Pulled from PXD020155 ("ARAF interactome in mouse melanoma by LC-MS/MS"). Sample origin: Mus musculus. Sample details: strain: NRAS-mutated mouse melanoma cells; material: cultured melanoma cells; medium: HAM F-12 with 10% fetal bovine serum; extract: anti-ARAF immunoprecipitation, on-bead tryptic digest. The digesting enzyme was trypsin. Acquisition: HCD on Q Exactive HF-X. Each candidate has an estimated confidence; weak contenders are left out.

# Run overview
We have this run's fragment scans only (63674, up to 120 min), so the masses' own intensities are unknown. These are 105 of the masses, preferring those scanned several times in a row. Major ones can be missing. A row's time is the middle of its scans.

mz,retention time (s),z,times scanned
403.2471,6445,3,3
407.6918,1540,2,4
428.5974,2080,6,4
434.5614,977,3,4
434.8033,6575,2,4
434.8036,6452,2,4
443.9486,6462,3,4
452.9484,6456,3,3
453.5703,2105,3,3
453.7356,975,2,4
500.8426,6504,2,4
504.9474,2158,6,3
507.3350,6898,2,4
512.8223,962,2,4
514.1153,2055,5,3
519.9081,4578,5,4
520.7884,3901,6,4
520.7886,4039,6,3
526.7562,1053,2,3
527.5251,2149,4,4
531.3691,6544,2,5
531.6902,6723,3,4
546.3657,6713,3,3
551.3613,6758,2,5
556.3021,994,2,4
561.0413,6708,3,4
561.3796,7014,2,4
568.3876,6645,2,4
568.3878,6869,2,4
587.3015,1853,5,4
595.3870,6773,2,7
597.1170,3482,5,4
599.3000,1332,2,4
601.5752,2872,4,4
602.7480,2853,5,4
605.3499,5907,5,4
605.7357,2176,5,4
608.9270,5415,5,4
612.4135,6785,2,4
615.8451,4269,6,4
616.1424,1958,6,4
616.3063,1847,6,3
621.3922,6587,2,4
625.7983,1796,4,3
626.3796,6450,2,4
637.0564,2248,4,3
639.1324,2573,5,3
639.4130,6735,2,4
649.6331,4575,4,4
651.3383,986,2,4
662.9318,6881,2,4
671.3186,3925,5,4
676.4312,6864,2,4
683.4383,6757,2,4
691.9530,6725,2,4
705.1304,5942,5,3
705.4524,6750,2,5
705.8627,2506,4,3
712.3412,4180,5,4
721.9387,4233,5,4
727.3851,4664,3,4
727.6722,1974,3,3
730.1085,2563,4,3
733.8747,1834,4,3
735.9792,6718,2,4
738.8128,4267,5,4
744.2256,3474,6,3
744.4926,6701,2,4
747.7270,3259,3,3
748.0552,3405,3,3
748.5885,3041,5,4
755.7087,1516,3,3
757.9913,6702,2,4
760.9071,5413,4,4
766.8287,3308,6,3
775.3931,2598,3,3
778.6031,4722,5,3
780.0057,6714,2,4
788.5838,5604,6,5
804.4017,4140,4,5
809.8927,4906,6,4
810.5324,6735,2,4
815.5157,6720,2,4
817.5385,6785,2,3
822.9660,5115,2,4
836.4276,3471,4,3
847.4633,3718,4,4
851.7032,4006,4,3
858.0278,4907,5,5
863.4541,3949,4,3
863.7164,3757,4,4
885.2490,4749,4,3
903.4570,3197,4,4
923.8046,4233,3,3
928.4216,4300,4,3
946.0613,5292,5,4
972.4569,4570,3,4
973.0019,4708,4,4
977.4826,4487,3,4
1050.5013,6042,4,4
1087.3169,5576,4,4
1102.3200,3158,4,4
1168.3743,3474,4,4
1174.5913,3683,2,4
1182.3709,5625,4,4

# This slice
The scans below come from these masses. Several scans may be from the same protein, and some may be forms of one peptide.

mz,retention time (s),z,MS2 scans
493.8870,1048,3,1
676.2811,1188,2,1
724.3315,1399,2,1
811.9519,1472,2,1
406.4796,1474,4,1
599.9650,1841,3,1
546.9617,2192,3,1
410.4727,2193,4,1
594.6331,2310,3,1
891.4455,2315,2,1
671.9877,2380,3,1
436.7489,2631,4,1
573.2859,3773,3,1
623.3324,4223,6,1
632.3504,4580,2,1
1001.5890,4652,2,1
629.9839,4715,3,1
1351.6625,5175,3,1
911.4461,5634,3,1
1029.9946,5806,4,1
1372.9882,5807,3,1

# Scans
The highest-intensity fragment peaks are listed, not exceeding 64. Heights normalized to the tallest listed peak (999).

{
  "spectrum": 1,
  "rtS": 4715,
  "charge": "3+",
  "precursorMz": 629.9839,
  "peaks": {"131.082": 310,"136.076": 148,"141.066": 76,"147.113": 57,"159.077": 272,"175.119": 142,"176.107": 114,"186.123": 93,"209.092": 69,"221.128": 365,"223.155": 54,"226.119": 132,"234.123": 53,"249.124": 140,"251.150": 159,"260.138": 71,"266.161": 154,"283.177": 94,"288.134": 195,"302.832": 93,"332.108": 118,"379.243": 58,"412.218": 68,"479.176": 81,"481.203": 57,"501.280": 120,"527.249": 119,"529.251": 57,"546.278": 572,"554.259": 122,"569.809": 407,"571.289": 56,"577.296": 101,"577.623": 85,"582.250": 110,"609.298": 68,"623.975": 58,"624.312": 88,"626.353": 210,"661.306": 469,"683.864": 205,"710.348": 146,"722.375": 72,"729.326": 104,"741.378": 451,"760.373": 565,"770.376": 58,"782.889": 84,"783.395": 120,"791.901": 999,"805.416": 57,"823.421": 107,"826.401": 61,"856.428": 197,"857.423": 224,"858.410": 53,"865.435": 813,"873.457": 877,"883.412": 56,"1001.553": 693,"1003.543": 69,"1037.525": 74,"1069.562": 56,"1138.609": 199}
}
Peak annotations: y1 +R 175.12; y4 +NWA 546.28; y5 +D 661.31; y6 +V 760.37; y7 +L 873.46; y8 +K 1001.55; y8^2+ 501.28; y9 +H 1138.61; y9^2+ 569.81; y10^2+ +L 626.35; y11^2+ +D 683.86; y12^2+ +D 741.38; y13^2+ +T 791.90; y14^2+ +F 865.44; y14^3+ 577.30; b2 +GT 159.08; y4-NH3 529.25; y7-NH3 856.43; y13-H2O^2+ 782.89; y13-NH3^2+ 783.40; b2-H2O 141.07; b3-H2O 288.13; a2 131.08; p-H2O^3+ 623.98; p-NH3^3+ 624.31; internal-TF-CO 221.13; internal-LH-CO 223.16; internal-TF 249.12; internal-LH 251.15; internal-HK 266.16; internal-TDD 332.11; internal-LHK 379.24; internal-FTDD 479.18; internal-DDLH 481.20
Putative peptide: GTFTDDLHKLVDNWAR (prob. 99%)
Source protein: Serine/threonine-protein kinase WNK1 (Wnk1, P83741)

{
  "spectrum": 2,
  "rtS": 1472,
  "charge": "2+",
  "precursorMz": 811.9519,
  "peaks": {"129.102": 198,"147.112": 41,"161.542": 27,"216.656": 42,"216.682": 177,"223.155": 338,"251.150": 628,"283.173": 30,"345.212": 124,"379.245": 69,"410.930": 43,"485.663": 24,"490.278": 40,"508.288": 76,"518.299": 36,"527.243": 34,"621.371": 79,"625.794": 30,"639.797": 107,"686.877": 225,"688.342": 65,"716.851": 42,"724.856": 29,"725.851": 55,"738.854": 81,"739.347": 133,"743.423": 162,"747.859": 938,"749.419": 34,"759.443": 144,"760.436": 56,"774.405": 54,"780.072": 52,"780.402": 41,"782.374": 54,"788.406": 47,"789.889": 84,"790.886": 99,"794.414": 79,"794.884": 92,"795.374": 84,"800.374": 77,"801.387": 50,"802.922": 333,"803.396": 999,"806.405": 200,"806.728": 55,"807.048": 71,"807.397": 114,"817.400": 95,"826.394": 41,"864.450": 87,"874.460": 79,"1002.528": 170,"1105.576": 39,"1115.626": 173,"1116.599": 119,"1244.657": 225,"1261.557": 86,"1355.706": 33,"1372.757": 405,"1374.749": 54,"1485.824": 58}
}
Peak annotations: y1 +K 147.11; y4 +SRQ 518.30; y6 +LQ 759.44; y7 +D 874.46; y8 +Q 1002.53; y9 +I 1115.63; y10 +E 1244.66; y11 +K 1372.76; y11^2+ 686.88; y12 +L 1485.82; y12^2+ 743.42; b2 +HL 251.15; b3 +K 379.25; b4 +E 508.29; b5 +I 621.37; b6 +Q 749.42; b7 +D 864.45; y1-H2O 129.10; y11-NH3 1355.71; b4-H2O 490.28; a2 223.16
Putative peptide: HLKEIQDLQSRQK (prob. 99%)
Source protein: Serine/threonine-protein kinase WNK1 (Wnk1, P83741)

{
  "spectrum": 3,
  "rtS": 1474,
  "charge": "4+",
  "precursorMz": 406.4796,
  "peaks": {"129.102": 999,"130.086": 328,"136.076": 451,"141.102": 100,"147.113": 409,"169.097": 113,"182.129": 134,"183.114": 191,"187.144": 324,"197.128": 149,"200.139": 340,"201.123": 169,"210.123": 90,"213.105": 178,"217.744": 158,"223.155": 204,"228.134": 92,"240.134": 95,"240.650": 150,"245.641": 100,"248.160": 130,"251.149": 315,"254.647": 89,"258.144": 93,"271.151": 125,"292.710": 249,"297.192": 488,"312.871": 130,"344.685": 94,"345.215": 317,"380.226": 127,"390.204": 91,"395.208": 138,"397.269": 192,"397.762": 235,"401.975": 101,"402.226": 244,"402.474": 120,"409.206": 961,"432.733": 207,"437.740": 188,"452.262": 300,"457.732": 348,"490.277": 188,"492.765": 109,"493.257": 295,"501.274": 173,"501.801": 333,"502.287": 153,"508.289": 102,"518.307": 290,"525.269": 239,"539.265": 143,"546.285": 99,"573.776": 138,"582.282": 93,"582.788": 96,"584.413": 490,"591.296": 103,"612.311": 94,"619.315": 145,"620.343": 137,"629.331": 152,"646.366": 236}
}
Same neutral mass as scan 2, at another charge and at about the same time. The peaks in common include scan 2's b2, b4, y1 and y4.
Peak annotations: y1 +K 147.11; y4 +SRQ 518.31; y5 +Q 646.37; y6^2+ +L 380.23; y7^2+ +D 437.74; b2 +HL 251.15; b4 +KE 508.29; b4^2+ 254.65; b7^2+ +IQD 432.73; y1-H2O 129.10; y1-NH3 130.09; y2-NH3 258.14; y4-NH3 501.27; y5-NH3 629.33; y8-H2O^2+ 492.77; y8-NH3^2+ 493.26; b4-H2O 490.28; b4-H2O^2+ 245.64; a2 223.16; p-H2O^4+ 401.98; p-NH3^4+ 402.23; p-NH3^4+ M+1 402.47
Putative peptide: HLKEIQDLQSRQK (prob. 99%)
Source protein: Serine/threonine-protein kinase WNK1 (Wnk1, P83741)

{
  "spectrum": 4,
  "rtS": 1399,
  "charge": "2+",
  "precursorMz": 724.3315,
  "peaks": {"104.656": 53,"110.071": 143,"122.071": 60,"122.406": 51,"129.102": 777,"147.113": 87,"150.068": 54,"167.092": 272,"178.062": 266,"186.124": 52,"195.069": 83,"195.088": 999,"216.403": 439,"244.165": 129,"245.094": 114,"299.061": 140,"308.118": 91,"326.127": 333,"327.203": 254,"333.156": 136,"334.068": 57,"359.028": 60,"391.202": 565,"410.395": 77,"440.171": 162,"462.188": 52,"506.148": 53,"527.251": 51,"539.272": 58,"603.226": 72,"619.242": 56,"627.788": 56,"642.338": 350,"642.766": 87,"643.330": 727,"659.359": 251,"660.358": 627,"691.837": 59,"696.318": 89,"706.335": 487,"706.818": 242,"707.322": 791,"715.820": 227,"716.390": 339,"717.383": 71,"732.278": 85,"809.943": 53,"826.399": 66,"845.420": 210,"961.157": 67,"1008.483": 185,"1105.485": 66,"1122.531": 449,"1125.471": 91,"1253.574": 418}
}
Peak annotations: y1 +K 147.11; y6 659.36; y7 +G 716.39; y8 +E 845.42; y9 +Y 1008.48; y10 +N 1122.53; y11 +M 1253.57; b2 +GH 195.09; b3 +M 326.13; b4 +N 440.17; b5 +Y 603.23; b6 +E 732.28; y1-H2O 129.10; y6-NH3 642.34; b3-H2O 308.12; b12-NH3^2+ 642.77; a2 167.09; p-NH3^2+ 715.82; immonium H 110.07
Putative peptide: GHMNYEGPGMARK (prob. 99%)
Source protein: Serine/threonine-protein kinase WNK1 (Wnk1, P83741)

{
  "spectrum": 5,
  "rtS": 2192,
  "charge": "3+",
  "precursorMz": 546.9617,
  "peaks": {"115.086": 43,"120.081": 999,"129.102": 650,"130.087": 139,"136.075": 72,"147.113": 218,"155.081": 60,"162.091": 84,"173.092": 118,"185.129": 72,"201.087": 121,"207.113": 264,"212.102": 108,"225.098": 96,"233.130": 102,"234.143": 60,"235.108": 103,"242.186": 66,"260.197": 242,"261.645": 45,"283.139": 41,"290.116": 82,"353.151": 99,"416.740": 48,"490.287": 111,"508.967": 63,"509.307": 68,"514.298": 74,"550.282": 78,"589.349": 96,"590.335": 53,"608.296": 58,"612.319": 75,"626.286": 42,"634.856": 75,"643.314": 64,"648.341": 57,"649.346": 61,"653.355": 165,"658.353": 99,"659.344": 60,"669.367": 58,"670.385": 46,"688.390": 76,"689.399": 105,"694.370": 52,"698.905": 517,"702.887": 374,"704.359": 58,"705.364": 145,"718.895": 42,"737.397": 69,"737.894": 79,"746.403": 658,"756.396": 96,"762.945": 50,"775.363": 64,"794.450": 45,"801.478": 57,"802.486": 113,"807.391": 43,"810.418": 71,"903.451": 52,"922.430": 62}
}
Peak annotations: y1 +K 147.11; y2 +L 260.20; y4 +TE 490.29; y5 +V 589.35; y7^2+ +DK 416.74; y11^2+ 653.36; y12^2+ +V 702.89; y13^2+ +S 746.40; b2 +FS 235.11; b7 807.39; b8 +D 922.43; y1-H2O 129.10; y1-NH3 130.09; y2-H2O 242.19; y12-NH3^2+ 694.37; y13-H2O^2+ 737.40; a2 207.11; immonium F 120.08; y13-H2O^2+ M+1 737.89
Putative peptide: FSVSRTEDKVTELK (prob. 99%)
Source protein: Serine/threonine-protein kinase WNK1 (Wnk1, P83741)

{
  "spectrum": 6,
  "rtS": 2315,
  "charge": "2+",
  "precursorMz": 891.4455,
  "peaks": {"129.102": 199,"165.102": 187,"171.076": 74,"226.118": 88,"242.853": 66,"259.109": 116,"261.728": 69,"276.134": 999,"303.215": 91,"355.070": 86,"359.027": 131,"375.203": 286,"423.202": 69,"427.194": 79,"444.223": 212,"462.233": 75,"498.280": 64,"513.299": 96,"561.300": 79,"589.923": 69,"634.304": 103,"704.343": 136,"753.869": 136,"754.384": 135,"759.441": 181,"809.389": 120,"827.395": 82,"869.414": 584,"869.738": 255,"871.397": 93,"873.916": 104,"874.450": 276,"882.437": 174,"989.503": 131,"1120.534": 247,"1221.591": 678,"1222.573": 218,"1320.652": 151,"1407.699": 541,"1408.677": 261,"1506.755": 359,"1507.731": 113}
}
Peak annotations: y2 +RK 303.22; y6 759.44; y8 +DD 989.50; y9 +M 1120.53; y10 +T 1221.59; y11 +V 1320.65; y12 +S 1407.70; y12^2+ 704.34; y13 +V 1506.76; y13^2+ 753.87; b2 +FQ 276.13; b3 +V 375.20; b4 +S 462.23; b5 +V 561.30; y1-H2O 129.10; b2-NH3 259.11; b4-H2O 444.22; b14-H2O^2+ 809.39; p-H2O^2+ 882.44
Putative peptide: FQVSVTMDDAQKERK (prob. 99%)
Source protein: Serine/threonine-protein kinase WNK1 (Wnk1, P83741)

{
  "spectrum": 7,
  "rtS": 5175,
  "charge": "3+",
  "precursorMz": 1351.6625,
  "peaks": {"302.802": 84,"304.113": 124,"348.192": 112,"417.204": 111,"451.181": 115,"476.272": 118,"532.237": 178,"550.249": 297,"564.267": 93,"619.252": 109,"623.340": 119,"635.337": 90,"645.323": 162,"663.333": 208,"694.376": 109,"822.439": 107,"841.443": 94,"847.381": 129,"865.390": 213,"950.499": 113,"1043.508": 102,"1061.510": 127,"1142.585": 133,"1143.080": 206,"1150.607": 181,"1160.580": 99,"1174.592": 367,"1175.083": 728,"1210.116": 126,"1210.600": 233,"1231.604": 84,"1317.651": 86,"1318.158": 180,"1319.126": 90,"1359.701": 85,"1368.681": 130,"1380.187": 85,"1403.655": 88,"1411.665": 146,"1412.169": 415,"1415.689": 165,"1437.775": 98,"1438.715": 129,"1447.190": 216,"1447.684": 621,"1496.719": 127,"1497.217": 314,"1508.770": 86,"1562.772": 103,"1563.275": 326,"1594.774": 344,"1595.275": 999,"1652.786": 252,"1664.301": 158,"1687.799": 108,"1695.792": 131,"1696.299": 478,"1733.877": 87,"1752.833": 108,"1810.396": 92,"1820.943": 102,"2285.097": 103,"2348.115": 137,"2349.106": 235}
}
Peak annotations: y4 476.27; y5 +F 623.34; y6 +A 694.38; y7 +Q 822.44; y8 +Q 950.50; y10 +SL 1150.61; y13 +SSL 1437.78; y14 +A 1508.77; y22 2348.12; y22^2+ 1174.59; y23^2+ +A 1210.12; y25^2+ +SQ 1317.65; y27^2+ +ST 1411.67; y28^2+ +A 1447.19; y29^2+ +V 1496.72; y31^2+ +PV 1594.77; b3 +VFT 348.19; b5 +SD 550.25; b6 +I 663.33; b8 +SD 865.39; b10 +PV 1061.51; b11 +V 1160.58; b12 +A 1231.60; y28-NH3^2+ 1438.72; b5-H2O 532.24; b6-H2O 645.32; b8-H2O 847.38; b10-H2O 1043.51; b11-H2O 1142.59; b17-H2O 1687.80; a6 635.34; internal-TSD 304.11; internal-FTSD 451.18; y25^2+ M+1 1318.16; y27^2+ M+1 1412.17; y28^2+ M+1 1447.68; y29^2+ M+1 1497.22; y31^2+ M+1 1595.28; y22 M+1 2349.11
Putative peptide: VFTSDISDPVVASTSQAPGM[Oxidation]NLSHSASSLSLQQAFSELK (prob. 90%)
Source protein: Serine/threonine-protein kinase WNK1 (Wnk1, P83741)

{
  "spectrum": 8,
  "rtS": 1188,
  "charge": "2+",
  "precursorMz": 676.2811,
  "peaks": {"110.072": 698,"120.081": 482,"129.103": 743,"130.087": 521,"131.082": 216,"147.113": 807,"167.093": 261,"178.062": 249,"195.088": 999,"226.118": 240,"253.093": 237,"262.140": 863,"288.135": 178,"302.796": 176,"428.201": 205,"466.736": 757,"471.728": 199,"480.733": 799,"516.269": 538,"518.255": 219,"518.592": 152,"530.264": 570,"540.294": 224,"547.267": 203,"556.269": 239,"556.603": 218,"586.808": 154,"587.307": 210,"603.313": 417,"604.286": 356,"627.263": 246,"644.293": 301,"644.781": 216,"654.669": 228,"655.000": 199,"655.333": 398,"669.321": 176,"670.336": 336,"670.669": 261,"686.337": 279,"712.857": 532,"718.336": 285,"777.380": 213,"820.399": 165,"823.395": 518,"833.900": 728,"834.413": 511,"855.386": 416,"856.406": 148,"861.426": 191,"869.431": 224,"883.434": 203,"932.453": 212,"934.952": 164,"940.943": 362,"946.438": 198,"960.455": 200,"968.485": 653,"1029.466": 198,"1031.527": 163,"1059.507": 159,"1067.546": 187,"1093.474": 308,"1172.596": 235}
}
Peak annotations: y5 547.27; y6 +G 604.29; b2 +GH 195.09; y9-CH4SO 946.44; y10-CH4SO 1093.47; a2 167.09; immonium H 110.07
Putative peptide: GHM[Oxidation]NYEGPGM[Oxidation]AR (prob. 90%)
Source protein: Serine/threonine-protein kinase WNK1 (Wnk1, P83741)
Likely interfering peptide: GTFSHRHHVLHDQNVDK/3 at m/z 676.34, with y1 147.11; y2 262.14; y5 603.31; b6 686.34; y6 718.34; b7 823.40; b8 960.46; y8 968.49; y9 1067.55

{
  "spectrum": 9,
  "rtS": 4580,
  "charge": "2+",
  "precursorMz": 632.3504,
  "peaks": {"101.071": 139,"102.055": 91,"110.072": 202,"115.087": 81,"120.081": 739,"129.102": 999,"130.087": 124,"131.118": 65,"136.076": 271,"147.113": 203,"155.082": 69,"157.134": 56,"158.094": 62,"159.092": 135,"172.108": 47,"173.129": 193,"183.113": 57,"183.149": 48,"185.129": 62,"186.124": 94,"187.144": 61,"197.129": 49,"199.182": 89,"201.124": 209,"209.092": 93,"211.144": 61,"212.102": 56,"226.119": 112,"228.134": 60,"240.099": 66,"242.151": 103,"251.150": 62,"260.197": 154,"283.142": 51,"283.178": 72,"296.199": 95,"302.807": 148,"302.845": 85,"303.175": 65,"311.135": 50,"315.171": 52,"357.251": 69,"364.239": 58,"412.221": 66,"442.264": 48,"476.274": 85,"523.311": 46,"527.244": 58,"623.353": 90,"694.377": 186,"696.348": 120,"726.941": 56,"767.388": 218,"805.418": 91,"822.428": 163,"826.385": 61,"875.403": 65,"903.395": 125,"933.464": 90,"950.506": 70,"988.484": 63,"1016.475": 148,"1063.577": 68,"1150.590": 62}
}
Compared with scan 7, this peptide measures about 2789.28 Da lighter. Recurring here: scan 7's y4, y6, y7, y8 and y10.
Peak annotations: y1 +K 147.11; y2 +L 260.20; y4 +SE 476.27; y6 +AF 694.38; y7 +Q 822.43; y8 +Q 950.51; y9 +L 1063.58; y10 +S 1150.59; b2 +LS 201.12; b4 +LQ 442.26; y1-H2O 129.10; y1-NH3 130.09; y7-NH3 805.42; y8-NH3 933.46; b2-H2O 183.11; b3-H2O 296.20; a2 173.13; p-H2O^2+ 623.35; immonium Q 101.07; immonium E 102.06; immonium F 120.08
Putative peptide: LSLQQAFSELK (prob. 99%)
Source protein: Serine/threonine-protein kinase WNK1 (Wnk1, P83741)

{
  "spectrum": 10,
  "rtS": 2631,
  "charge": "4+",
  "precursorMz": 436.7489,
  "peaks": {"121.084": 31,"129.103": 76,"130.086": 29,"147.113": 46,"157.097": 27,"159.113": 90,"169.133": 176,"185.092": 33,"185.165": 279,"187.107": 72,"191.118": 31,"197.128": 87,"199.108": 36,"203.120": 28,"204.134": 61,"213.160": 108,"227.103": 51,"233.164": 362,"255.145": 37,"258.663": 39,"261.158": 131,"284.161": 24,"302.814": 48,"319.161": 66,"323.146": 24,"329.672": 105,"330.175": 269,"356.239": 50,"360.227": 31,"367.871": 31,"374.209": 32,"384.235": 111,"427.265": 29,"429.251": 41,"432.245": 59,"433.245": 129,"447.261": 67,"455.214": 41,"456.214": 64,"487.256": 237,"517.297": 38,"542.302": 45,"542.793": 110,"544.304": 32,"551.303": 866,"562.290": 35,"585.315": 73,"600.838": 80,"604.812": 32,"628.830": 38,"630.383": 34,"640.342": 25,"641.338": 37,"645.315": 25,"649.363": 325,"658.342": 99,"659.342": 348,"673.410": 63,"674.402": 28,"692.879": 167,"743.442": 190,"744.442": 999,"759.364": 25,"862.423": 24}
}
Peak annotations: y1 +K 147.11; y9^2+ 551.30; y9^3+ 367.87; y10^2+ +V 600.84; y11^2+ +P 649.36; y11^3+ 433.25; y12^2+ +S 692.88; b2 +FI 261.16; b3 +V 360.23; b4 +S 447.26; y1-H2O 129.10; y1-NH3 130.09; y9-H2O^2+ 542.30; y9-NH3^2+ 542.79; b4-H2O 429.25; a2 233.16; p-H2O^4+ 432.25; internal-VSP 284.16
Putative peptide: FIVSPVPESRLRESK (prob. 90%)
Source protein: Serine/threonine-protein kinase WNK1 (Wnk1, P83741)

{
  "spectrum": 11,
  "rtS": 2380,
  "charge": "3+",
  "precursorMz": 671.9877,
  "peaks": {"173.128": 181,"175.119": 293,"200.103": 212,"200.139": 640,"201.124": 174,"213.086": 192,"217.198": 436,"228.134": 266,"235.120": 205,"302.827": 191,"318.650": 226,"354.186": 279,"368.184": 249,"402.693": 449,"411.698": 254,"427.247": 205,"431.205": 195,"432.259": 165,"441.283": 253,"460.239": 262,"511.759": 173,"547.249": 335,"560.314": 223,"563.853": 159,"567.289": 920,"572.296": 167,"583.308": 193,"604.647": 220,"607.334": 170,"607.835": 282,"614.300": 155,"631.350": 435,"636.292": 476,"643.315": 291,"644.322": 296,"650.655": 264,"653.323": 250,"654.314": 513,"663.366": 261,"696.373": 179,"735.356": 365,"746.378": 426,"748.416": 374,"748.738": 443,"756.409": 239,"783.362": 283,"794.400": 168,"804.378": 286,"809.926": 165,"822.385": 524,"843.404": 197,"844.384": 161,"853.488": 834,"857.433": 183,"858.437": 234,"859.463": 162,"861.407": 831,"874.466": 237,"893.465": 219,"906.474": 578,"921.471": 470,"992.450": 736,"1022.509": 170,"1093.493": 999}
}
Peak annotations: y1 +R 175.12; y3 +KE 432.26; y4 +Q 560.31; y5 +A 631.35; y6 +D 746.38; y7 +D 861.41; y7^2+ 431.21; y8 +M 992.45; y9 +T 1093.49; y9^2+ 547.25; b5 636.29; b5^2+ 318.65; b6 +V 735.36; b6^2+ 368.18; b7 +S 822.39; b7^2+ 411.70; b8 +V 921.47; b9 +T 1022.51; b9^2+ 511.76; y7-H2O 843.40; y7-NH3 844.38; b5-CH4SO 572.30; b7-H2O 804.38; b7-H2O^2+ 402.69; a7 794.40; a8 893.47; p-CH4SO^3+ 650.66; internal-VT-CO 173.13; internal-AQ 200.10; internal-QV-CO 200.14; internal-VT 201.12; internal-QV 228.13
Putative peptide: M[Oxidation]GRFQVSVTMDDAQKER (prob. 99%)
Source protein: Serine/threonine-protein kinase WNK1 (Wnk1, P83741)

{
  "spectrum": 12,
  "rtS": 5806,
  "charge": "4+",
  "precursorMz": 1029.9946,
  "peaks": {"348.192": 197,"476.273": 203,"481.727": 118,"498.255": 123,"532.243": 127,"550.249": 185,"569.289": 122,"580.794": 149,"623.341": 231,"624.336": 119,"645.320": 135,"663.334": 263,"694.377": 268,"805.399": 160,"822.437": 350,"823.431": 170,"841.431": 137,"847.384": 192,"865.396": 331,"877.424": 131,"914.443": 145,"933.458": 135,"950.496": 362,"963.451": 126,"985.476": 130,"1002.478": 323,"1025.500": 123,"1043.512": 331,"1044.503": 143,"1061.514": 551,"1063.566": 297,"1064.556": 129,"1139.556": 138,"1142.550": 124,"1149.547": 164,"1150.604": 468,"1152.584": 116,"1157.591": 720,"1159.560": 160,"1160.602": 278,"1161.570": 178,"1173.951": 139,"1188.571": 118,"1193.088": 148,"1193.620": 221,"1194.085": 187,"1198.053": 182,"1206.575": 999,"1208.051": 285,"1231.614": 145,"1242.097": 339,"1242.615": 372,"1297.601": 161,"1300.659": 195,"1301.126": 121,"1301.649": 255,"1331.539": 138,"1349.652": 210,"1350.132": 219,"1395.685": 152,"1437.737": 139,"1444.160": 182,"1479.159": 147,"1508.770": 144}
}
Peak annotations: y4 476.27; y5 +F 623.34; y6 +A 694.38; y7 +Q 822.44; y8 +Q 950.50; y9 +L 1063.57; y10 +S 1150.60; y13 +SSL 1437.74; y14 +A 1508.77; y22^2+ 1206.58; y23^2+ +A 1242.10; y25^2+ +SQ 1349.65; b3 +VFT 348.19; b5 +SD 550.25; b6 +I 663.33; b8 +SD 865.40; b10 +PV 1061.51; b11 +V 1160.60; b12 +A 1231.61; y7-NH3 805.40; y8-NH3 933.46; y21-NH3^2+ 1149.55; y22-H3PO4^2+ 1157.59; y22-NH3^2+ 1198.05; y23-H3PO4^2+ 1193.09; y24-NH3^2+ 1297.60; b5-H2O 532.24; b6-H2O 645.32; b8-H2O 847.38; b10-H2O 1043.51; b11-H2O 1142.55; b13-H2O 1300.66; p-H2O^4+ 1025.50
Putative peptide: VFTSDISDPVVASTSQAPGMNLS[Phospho]HSASSLSLQQAFSELK (prob. 35%); else VFTSDISDPVVASTSQAPGMNLSHS[Phospho]ASSLSLQQAFSELK (prob. 30%); else VFTSDISDPVVASTSQAPGMNLSHSAS[Phospho]SLSLQQAFSELK (prob. 15%); else VFTSDISDPVVASTSQAPGMNLSHSASS[Phospho]LSLQQAFSELK (prob. 10%)
The fragments leave the site open.
Source protein: Serine/threonine-protein kinase WNK1 (Wnk1, P83741)

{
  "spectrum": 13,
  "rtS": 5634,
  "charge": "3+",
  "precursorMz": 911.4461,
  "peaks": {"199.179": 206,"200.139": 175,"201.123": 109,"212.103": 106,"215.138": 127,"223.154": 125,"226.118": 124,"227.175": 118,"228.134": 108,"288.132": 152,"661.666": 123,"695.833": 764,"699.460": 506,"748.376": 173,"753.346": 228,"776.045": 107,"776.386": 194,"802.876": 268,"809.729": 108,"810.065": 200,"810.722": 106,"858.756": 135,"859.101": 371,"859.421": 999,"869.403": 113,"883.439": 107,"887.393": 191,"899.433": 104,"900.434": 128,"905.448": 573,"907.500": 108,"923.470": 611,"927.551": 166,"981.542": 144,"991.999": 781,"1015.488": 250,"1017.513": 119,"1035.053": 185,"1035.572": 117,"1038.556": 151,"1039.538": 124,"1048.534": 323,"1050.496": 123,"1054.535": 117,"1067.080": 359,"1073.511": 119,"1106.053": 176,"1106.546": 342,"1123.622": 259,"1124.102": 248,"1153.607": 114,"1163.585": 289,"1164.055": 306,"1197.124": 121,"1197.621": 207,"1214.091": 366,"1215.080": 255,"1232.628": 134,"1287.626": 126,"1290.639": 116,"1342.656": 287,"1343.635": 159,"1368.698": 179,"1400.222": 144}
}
Compared with scan 1, the neutral mass is about 844.39 Da heavier. Shifted by that mass, divided by the ion's charge: that scan's y8^2+ to 923.47 (y16^2+ here), y9^2+ to 992.00 (y17^2+ here), y10^2+ to 1048.53 (y18^2+ here), y11^2+ to 1106.05 (y19^2+ here), y13^2+ to 1214.09 (y21^2+ here).
Peak annotations: y7 748.38; y12^2+ 695.83; y13^2+ +D 753.35; y14^2+ +V 802.88; y15^2+ +L 859.42; y16^2+ +K 923.47; y17^2+ +H 992.00; y18^2+ +L 1048.53; y19^2+ +D 1106.05; y21^2+ +TD 1214.09; y21^3+ 809.73; y22^2+ +F 1287.63; y22^3+ 858.76; b8 887.39; b9 +K 1015.49; b12 +LVD 1342.66; y10-NH3 1073.51; y18-H2O^2+ 1039.54; b3-H2O 288.13; p-H2O^3+ 905.45; internal-NL-CO 200.14; internal-LS 201.12; internal-NL 228.13; y21^3+ M+1 810.07; y19^2+ M+1 1106.55
Putative peptide: GTFTDDLHKLVDNWARDAMNLSGR (prob. 99%)
Source protein: Serine/threonine-protein kinase WNK1 (Wnk1, P83741)

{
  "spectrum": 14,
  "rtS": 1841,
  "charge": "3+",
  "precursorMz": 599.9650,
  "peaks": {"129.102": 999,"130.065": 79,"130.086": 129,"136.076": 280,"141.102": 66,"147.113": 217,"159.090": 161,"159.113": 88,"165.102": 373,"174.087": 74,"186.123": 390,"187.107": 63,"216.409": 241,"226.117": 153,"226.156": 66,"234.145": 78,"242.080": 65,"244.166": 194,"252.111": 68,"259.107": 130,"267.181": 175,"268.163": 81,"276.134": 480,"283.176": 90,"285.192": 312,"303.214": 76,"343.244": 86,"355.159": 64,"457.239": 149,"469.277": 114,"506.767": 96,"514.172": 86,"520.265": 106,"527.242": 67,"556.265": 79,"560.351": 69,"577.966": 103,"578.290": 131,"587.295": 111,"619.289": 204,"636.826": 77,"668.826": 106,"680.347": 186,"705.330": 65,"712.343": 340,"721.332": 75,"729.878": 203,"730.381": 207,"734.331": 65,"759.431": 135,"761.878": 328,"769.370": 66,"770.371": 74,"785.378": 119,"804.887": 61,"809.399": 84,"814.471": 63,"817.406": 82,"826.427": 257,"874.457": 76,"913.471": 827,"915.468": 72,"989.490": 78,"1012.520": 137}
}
Relative to scan 6, this peptide measures about 16.00 Da heavier. The peaks in common include scan 6's b2, y2 and y8. Shifted by that mass, divided by the ion's charge: that scan's y12^2+ to 712.34, y13^2+ to 761.88.
Peak annotations: y1 +K 147.11; y2 +R 303.21; y4 +KE 560.35; y7 +DAQ 874.46; y8 +D 989.49; y10^2+ +TM[Oxidation] 619.29; y11^2+ +V 668.83; y12^2+ +S 712.34; y13^2+ +V 761.88; b2 +FQ 276.13; y1-H2O 129.10; y1-NH3 130.09; y10-CH4SO^2+ 587.30; y11-CH4SO^2+ 636.83; y12-CH4SO^2+ 680.35; y13-CH4SO^2+ 729.88; y14-NH3^2+ 817.41; b2-NH3 259.11; internal-AQKE 457.24; y13-CH4SO^2+ M+1 730.38
Putative peptide: FQVSVTM[Oxidation]DDAQKERK (prob. 99%)
Source protein: Serine/threonine-protein kinase WNK1 (Wnk1, P83741)

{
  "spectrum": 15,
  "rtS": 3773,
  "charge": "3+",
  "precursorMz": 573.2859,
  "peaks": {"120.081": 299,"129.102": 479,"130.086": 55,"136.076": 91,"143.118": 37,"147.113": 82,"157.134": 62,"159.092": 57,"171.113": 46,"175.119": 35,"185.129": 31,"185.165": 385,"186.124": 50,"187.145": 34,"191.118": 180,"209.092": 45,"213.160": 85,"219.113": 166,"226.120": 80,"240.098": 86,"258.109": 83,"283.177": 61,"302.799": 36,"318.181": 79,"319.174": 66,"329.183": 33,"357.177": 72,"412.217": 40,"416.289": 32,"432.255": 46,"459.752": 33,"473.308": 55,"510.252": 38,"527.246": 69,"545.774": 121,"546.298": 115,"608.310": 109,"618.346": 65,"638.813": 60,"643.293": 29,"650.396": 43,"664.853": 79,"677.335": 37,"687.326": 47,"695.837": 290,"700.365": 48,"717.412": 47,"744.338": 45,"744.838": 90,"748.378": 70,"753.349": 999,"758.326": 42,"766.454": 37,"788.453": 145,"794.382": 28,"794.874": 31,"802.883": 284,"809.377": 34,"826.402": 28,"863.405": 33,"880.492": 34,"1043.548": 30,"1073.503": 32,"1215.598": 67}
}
Compared with scan 13, this peptide measures about 1014.48 Da lighter. Shared peaks include scan 13's y7, y12^2+, y13^2+ and y14^2+.
Peak annotations: y1 +R 175.12; y3 +SG 319.17; y4 +L 432.26; y5 +N 546.30; y6 +M 677.34; y7 +A 748.38; y8 +D 863.41; y9^2+ +R 510.25; y10^2+ +A 545.77; y11^2+ +W 638.81; y12^2+ +N 695.84; y13^2+ +D 753.35; y14^2+ +V 802.88; b2 +LV 213.16; y12-NH3^2+ 687.33; y13-H2O^2+ 744.34; y13-NH3^2+ 744.84; a2 185.17; immonium W 159.09
Putative peptide: LVDNWARDAMNLSGR (prob. 99%)
Source protein: Serine/threonine-protein kinase WNK1 (Wnk1, P83741)

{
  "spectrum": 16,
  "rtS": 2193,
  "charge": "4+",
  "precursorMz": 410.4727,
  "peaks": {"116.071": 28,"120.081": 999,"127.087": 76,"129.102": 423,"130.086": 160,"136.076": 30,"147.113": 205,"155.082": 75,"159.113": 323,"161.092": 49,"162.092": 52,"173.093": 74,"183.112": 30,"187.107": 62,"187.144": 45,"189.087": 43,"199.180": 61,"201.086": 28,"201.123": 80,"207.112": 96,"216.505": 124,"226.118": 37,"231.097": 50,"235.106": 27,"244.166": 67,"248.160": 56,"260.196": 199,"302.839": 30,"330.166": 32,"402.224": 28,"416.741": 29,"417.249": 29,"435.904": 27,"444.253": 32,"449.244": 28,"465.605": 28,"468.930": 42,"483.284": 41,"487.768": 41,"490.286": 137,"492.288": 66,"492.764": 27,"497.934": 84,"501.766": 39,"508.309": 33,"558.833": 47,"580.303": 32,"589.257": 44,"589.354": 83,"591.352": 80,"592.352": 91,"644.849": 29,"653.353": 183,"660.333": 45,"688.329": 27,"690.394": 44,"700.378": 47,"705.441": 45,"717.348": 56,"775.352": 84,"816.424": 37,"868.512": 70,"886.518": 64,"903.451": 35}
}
The same neutral mass as scan 5, at another charge and at about the same time. Shared peaks include scan 5's b2, y1, y2, y4, y5, y7^2+ and y11^2+.
Peak annotations: y1 +K 147.11; y2 +L 260.20; y4 +TE 490.29; y5 +V 589.35; y7^2+ +DK 416.74; y11^2+ 653.35; y11^3+ 435.90; y12^3+ +V 468.93; y13^3+ +S 497.93; b2 +FS 235.11; y1-H2O 129.10; y1-NH3 130.09; a2 207.11; internal-SV-CO 159.11; internal-VT-H2O 183.11; internal-SV 187.11; internal-VT 201.12; internal-TE 231.10; internal-VTE 330.17; internal-VSRT 444.25; immonium F 120.08
Putative peptide: FSVSRTEDKVTELK (prob. 99%)
Source protein: Serine/threonine-protein kinase WNK1 (Wnk1, P83741)

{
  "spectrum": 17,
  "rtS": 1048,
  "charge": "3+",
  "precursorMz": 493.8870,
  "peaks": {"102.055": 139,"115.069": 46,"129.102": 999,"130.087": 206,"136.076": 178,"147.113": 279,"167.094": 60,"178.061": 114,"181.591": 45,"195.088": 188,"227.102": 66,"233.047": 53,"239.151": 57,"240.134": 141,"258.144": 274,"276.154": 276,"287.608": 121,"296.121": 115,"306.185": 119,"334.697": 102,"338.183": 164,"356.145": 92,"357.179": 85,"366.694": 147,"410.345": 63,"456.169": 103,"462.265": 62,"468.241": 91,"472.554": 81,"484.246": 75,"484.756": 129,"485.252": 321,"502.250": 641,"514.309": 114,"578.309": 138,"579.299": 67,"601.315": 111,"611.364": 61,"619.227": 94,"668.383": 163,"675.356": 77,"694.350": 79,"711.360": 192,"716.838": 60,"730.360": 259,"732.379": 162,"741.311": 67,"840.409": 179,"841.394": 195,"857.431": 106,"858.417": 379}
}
Compared with scan 8, this peptide measures about 128.09 Da heavier. Recurring here: scan 8's b2. Shifted by that mass: that scan's y5 to 675.36 (y6 here), y6 to 732.38 (y7 here).
Peak annotations: y1 +K 147.11; y5 578.31; y6 +P 675.36; y6^2+ 338.18; y7 +G 732.38; y7^2+ 366.69; b2 +GH 195.09; b4 +M[Oxidation]N 456.17; b5 +Y 619.23; y1-H2O 129.10; y1-NH3 130.09; y5-CH4SO 514.31; y6-CH4SO 611.36; y6-CH4SO^2+ 306.19; y7-CH4SO 668.38; y7-CH4SO^2+ 334.70; a2 167.09; p-CH4SO^3+ 472.55; immonium E 102.06; immonium Y 136.08
Putative peptide: GHM[Oxidation]NYEGPGM[Oxidation]ARK (prob. 99%)
Source protein: Serine/threonine-protein kinase WNK1 (Wnk1, P83741)
Likely interfering peptide: KQEVPEEK/2 at m/z 493.76, with y2 276.15; y4 502.25; y5 601.32; y6 730.36; b7 840.41; y7 858.42

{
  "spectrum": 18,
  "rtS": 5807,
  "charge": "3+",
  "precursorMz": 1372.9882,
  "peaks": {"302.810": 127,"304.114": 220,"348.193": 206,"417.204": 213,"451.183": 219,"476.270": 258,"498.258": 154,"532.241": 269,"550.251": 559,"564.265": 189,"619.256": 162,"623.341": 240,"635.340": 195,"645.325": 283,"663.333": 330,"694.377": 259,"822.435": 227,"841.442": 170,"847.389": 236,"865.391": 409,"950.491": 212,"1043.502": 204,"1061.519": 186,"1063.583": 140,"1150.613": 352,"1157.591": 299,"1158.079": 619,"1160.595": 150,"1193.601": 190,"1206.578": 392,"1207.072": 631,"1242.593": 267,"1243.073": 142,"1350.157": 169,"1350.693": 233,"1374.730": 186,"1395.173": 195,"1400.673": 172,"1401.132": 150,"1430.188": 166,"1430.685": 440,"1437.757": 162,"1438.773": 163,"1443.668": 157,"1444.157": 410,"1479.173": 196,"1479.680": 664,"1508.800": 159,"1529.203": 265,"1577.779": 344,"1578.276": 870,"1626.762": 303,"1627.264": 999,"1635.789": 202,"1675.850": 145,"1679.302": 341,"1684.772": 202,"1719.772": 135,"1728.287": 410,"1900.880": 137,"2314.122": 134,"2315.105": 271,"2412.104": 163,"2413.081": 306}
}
Compared with scan 7, this peptide measures about 63.98 Da heavier. Shared peaks include that scan's y4, y5, y6, y7, y8, y10, y13 and y14. Shifted by that mass, divided by the ion's charge: that scan's y22 to 2412.10, y22^2+ to 1206.58, y27^2+ to 1443.67, y28^2+ to 1479.17, y31^2+ to 1626.76.
Peak annotations: y4 476.27; y5 +F 623.34; y6 +A 694.38; y7 +Q 822.44; y8 +Q 950.49; y9 +L 1063.58; y10 +S 1150.61; y13 +SSL 1437.76; y14 +A 1508.80; y21 2315.11; y22 +P 2412.10; y22^2+ 1206.58; y27^2+ 1443.67; y28^2+ +A 1479.17; y30^2+ +VV 1578.28; y31^2+ +P 1626.76; b3 +VFT 348.19; b5 +SD 550.25; b6 +I 663.33; b8 +SD 865.39; b10 +PV 1061.52; b11 +V 1160.60; y22-H3PO4 2314.12; y22-H3PO4^2+ 1157.59; y28-H3PO4^2+ 1430.19; y31-H3PO4^2+ 1577.78; b5-H2O 532.24; b6-H2O 645.33; b8-H2O 847.39; b10-H2O 1043.50; a6 635.34; internal-TSD 304.11; internal-FTSD 451.18; y22^2+ M+1 1207.07; y28-H3PO4^2+ M+1 1430.69; y13 M+1 1438.77; y27^2+ M+1 1444.16; y28^2+ M+1 1479.68; y31^2+ M+1 1627.26
Putative peptide: VFTSDISDPVVASTSQAPGMNLS[Phospho]HSASSLSLQQAFSELK (prob. 60%); else VFTSDISDPVVASTSQAPGMNLSHS[Phospho]ASSLSLQQAFSELK (prob. 30%)
The fragments leave the site open.
Source protein: Serine/threonine-protein kinase WNK1 (Wnk1, P83741)

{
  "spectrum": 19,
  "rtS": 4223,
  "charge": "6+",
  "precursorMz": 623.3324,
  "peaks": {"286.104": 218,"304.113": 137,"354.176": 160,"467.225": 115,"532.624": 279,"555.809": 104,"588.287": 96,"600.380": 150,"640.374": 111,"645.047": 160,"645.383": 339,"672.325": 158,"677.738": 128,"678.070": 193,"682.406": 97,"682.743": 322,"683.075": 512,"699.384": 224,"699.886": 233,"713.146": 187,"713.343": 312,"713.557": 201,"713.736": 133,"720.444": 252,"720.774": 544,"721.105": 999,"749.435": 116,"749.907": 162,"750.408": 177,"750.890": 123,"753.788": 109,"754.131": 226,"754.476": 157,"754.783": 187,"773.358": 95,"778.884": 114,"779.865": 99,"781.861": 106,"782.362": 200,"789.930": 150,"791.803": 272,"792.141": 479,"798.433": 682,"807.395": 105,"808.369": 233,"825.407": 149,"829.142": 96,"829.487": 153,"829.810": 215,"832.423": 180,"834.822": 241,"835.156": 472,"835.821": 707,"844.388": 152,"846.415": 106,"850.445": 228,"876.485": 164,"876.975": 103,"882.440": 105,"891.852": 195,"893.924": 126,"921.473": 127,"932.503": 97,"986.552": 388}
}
Peak annotations: y10^2+ 555.81; y13^2+ +SSL 699.38; y14^2+ +T 749.91; y15^2+ +P 798.43; y15^3+ 532.62; y17^2+ +GV 876.49; b7 832.42; y13^2+ M+1 699.89; y14^2+ M+1 750.41
Putative peptide: LEGEFKQPIAVSSMPQQIGVPTSSLTQVVHSAGRR (prob. 60%)
Source protein: Serine/threonine-protein kinase WNK1 (Wnk1, P83741), if the peptide is right
Likely interfering peptide: HSLEISSALNM[Oxidation]FNIAPHGPDISK/4 at m/z 624.32, with b4 467.23; b8 825.41; y8 850.45; y9 921.47

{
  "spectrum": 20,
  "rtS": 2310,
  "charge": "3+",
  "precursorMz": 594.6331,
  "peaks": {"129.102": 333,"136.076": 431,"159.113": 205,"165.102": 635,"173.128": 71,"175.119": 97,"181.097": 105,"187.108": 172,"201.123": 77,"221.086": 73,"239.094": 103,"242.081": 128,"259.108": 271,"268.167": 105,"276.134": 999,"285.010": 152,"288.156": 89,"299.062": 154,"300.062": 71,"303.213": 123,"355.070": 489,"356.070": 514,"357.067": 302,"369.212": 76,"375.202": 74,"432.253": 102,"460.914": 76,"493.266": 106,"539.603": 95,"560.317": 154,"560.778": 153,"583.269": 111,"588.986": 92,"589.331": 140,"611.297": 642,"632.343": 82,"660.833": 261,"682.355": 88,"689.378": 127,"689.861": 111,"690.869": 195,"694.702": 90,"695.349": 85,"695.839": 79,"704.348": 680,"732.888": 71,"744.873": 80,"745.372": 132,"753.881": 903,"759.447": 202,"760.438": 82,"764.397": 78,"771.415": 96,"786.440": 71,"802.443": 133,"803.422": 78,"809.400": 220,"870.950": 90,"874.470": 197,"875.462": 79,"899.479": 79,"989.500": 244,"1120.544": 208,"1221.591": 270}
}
The same neutral mass as scan 6, at another charge and at about the same time. Recurring here: that scan's b3, y2, y6, y8, y9, y10, y12^2+ and y13^2+.
Peak annotations: y2 +RK 303.21; y3 +E 432.25; y6 +AQK 759.45; y7 +D 874.47; y8 +D 989.50; y9 +M 1120.54; y9^2+ 560.78; y10 +T 1221.59; y10^2+ 611.30; y11^2+ +V 660.83; y12^2+ +S 704.35; y13^2+ +V 753.88; b2 +FQ 276.13; b3 +V 375.20; y1-H2O 129.10; y12-H2O^2+ 695.35; y12-NH3^2+ 695.84; y13-H2O^2+ 744.87; y13-NH3^2+ 745.37; b2-NH3 259.11; internal-VS-CO 159.11; internal-VT-CO 173.13; internal-VS 187.11; internal-VT 201.12; internal-SVT 288.16
Putative peptide: FQVSVTMDDAQKERK (prob. 99%)
Source protein: Serine/threonine-protein kinase WNK1 (Wnk1, P83741)

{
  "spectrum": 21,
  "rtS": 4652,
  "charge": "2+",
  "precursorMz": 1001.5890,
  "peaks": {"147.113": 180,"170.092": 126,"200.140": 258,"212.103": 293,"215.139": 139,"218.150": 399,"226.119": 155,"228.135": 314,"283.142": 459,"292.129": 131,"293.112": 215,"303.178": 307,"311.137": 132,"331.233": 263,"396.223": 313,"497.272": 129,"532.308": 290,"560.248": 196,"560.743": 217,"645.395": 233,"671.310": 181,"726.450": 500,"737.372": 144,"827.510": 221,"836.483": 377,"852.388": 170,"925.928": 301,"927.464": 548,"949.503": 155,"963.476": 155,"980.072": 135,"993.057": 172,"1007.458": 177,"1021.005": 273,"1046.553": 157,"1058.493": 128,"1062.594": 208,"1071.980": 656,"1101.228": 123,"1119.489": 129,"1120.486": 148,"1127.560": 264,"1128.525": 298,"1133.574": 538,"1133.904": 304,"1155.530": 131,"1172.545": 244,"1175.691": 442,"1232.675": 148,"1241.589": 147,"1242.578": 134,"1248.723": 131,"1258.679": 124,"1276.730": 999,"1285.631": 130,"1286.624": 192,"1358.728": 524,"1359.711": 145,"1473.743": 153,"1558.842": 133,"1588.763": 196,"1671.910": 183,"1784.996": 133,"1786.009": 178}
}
Peak annotations: y1 +K 147.11; y2 +A 218.15; y3 +L 331.23; y7 726.45; y8 +T 827.51; b8 949.50; b9 +L 1062.59; b10 +L 1175.69; b11 +T 1276.73; b14 +PAN 1558.84; b15 +L 1671.91; b15^2+ 836.48; b16 +L 1785.00; y2-H2O 200.14; a11 1248.72; p-NH3^2+ 993.06; internal-PAN 283.14; internal-PANL 396.22; b16 M+1 1786.01
Putative peptide: TTLRYSVQLLTPANLLAK (prob. 90%)
Source protein: RuvB-like 1 (Ruvbl1, P60122)

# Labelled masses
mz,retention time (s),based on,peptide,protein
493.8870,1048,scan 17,GHM[Oxidation]NYEGPGM[Oxidation]ARK,Wnk1
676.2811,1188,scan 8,GHM[Oxidation]NYEGPGM[Oxidation]AR,Wnk1
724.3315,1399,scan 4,GHMNYEGPGMARK,Wnk1
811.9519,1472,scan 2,HLKEIQDLQSRQK,Wnk1
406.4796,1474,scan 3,HLKEIQDLQSRQK,Wnk1
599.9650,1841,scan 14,FQVSVTM[Oxidation]DDAQKERK,Wnk1
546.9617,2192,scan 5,FSVSRTEDKVTELK,Wnk1
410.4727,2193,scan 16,FSVSRTEDKVTELK,Wnk1
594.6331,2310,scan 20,FQVSVTMDDAQKERK,Wnk1
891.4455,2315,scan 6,FQVSVTMDDAQKERK,Wnk1
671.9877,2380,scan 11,M[Oxidation]GRFQVSVTMDDAQKER,Wnk1
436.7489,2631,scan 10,FIVSPVPESRLRESK,Wnk1
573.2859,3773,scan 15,LVDNWARDAMNLSGR,Wnk1
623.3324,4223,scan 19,LEGEFKQPIAVSSMPQQIGVPTSSLTQVVHSAGRR (uncertain),"Wnk1, if the peptide is right"
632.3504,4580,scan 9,LSLQQAFSELK,Wnk1
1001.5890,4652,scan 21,TTLRYSVQLLTPANLLAK,Ruvbl1
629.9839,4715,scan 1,GTFTDDLHKLVDNWAR,Wnk1
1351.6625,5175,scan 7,VFTSDISDPVVASTSQAPGM[Oxidation]NLSHSASSLSLQQAFSELK,Wnk1
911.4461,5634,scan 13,GTFTDDLHKLVDNWARDAMNLSGR,Wnk1
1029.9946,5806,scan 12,VFTSDISDPVVASTSQAPGMNLS[Phospho]HSASSLSLQQAFSELK (site uncertain),Wnk1
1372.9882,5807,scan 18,VFTSDISDPVVASTSQAPGMNLS[Phospho]HSASSLSLQQAFSELK (site uncertain),Wnk1

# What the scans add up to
- Scans 1, 2, 3, 4, 5, 6, 7, 8, 9, 10, 11, 12, 13, 14, 15, 16, 17, 18 and 20: 12 peptides of Serine/threonine-protein kinase WNK1 (Wnk1, P83741). These scans cover residues 1253-1306, 1852-1869, 1953-1966, 2078-2090, 2239-2262 and 2267-2279 of its 2377 residues. Scan 19 may belong here too.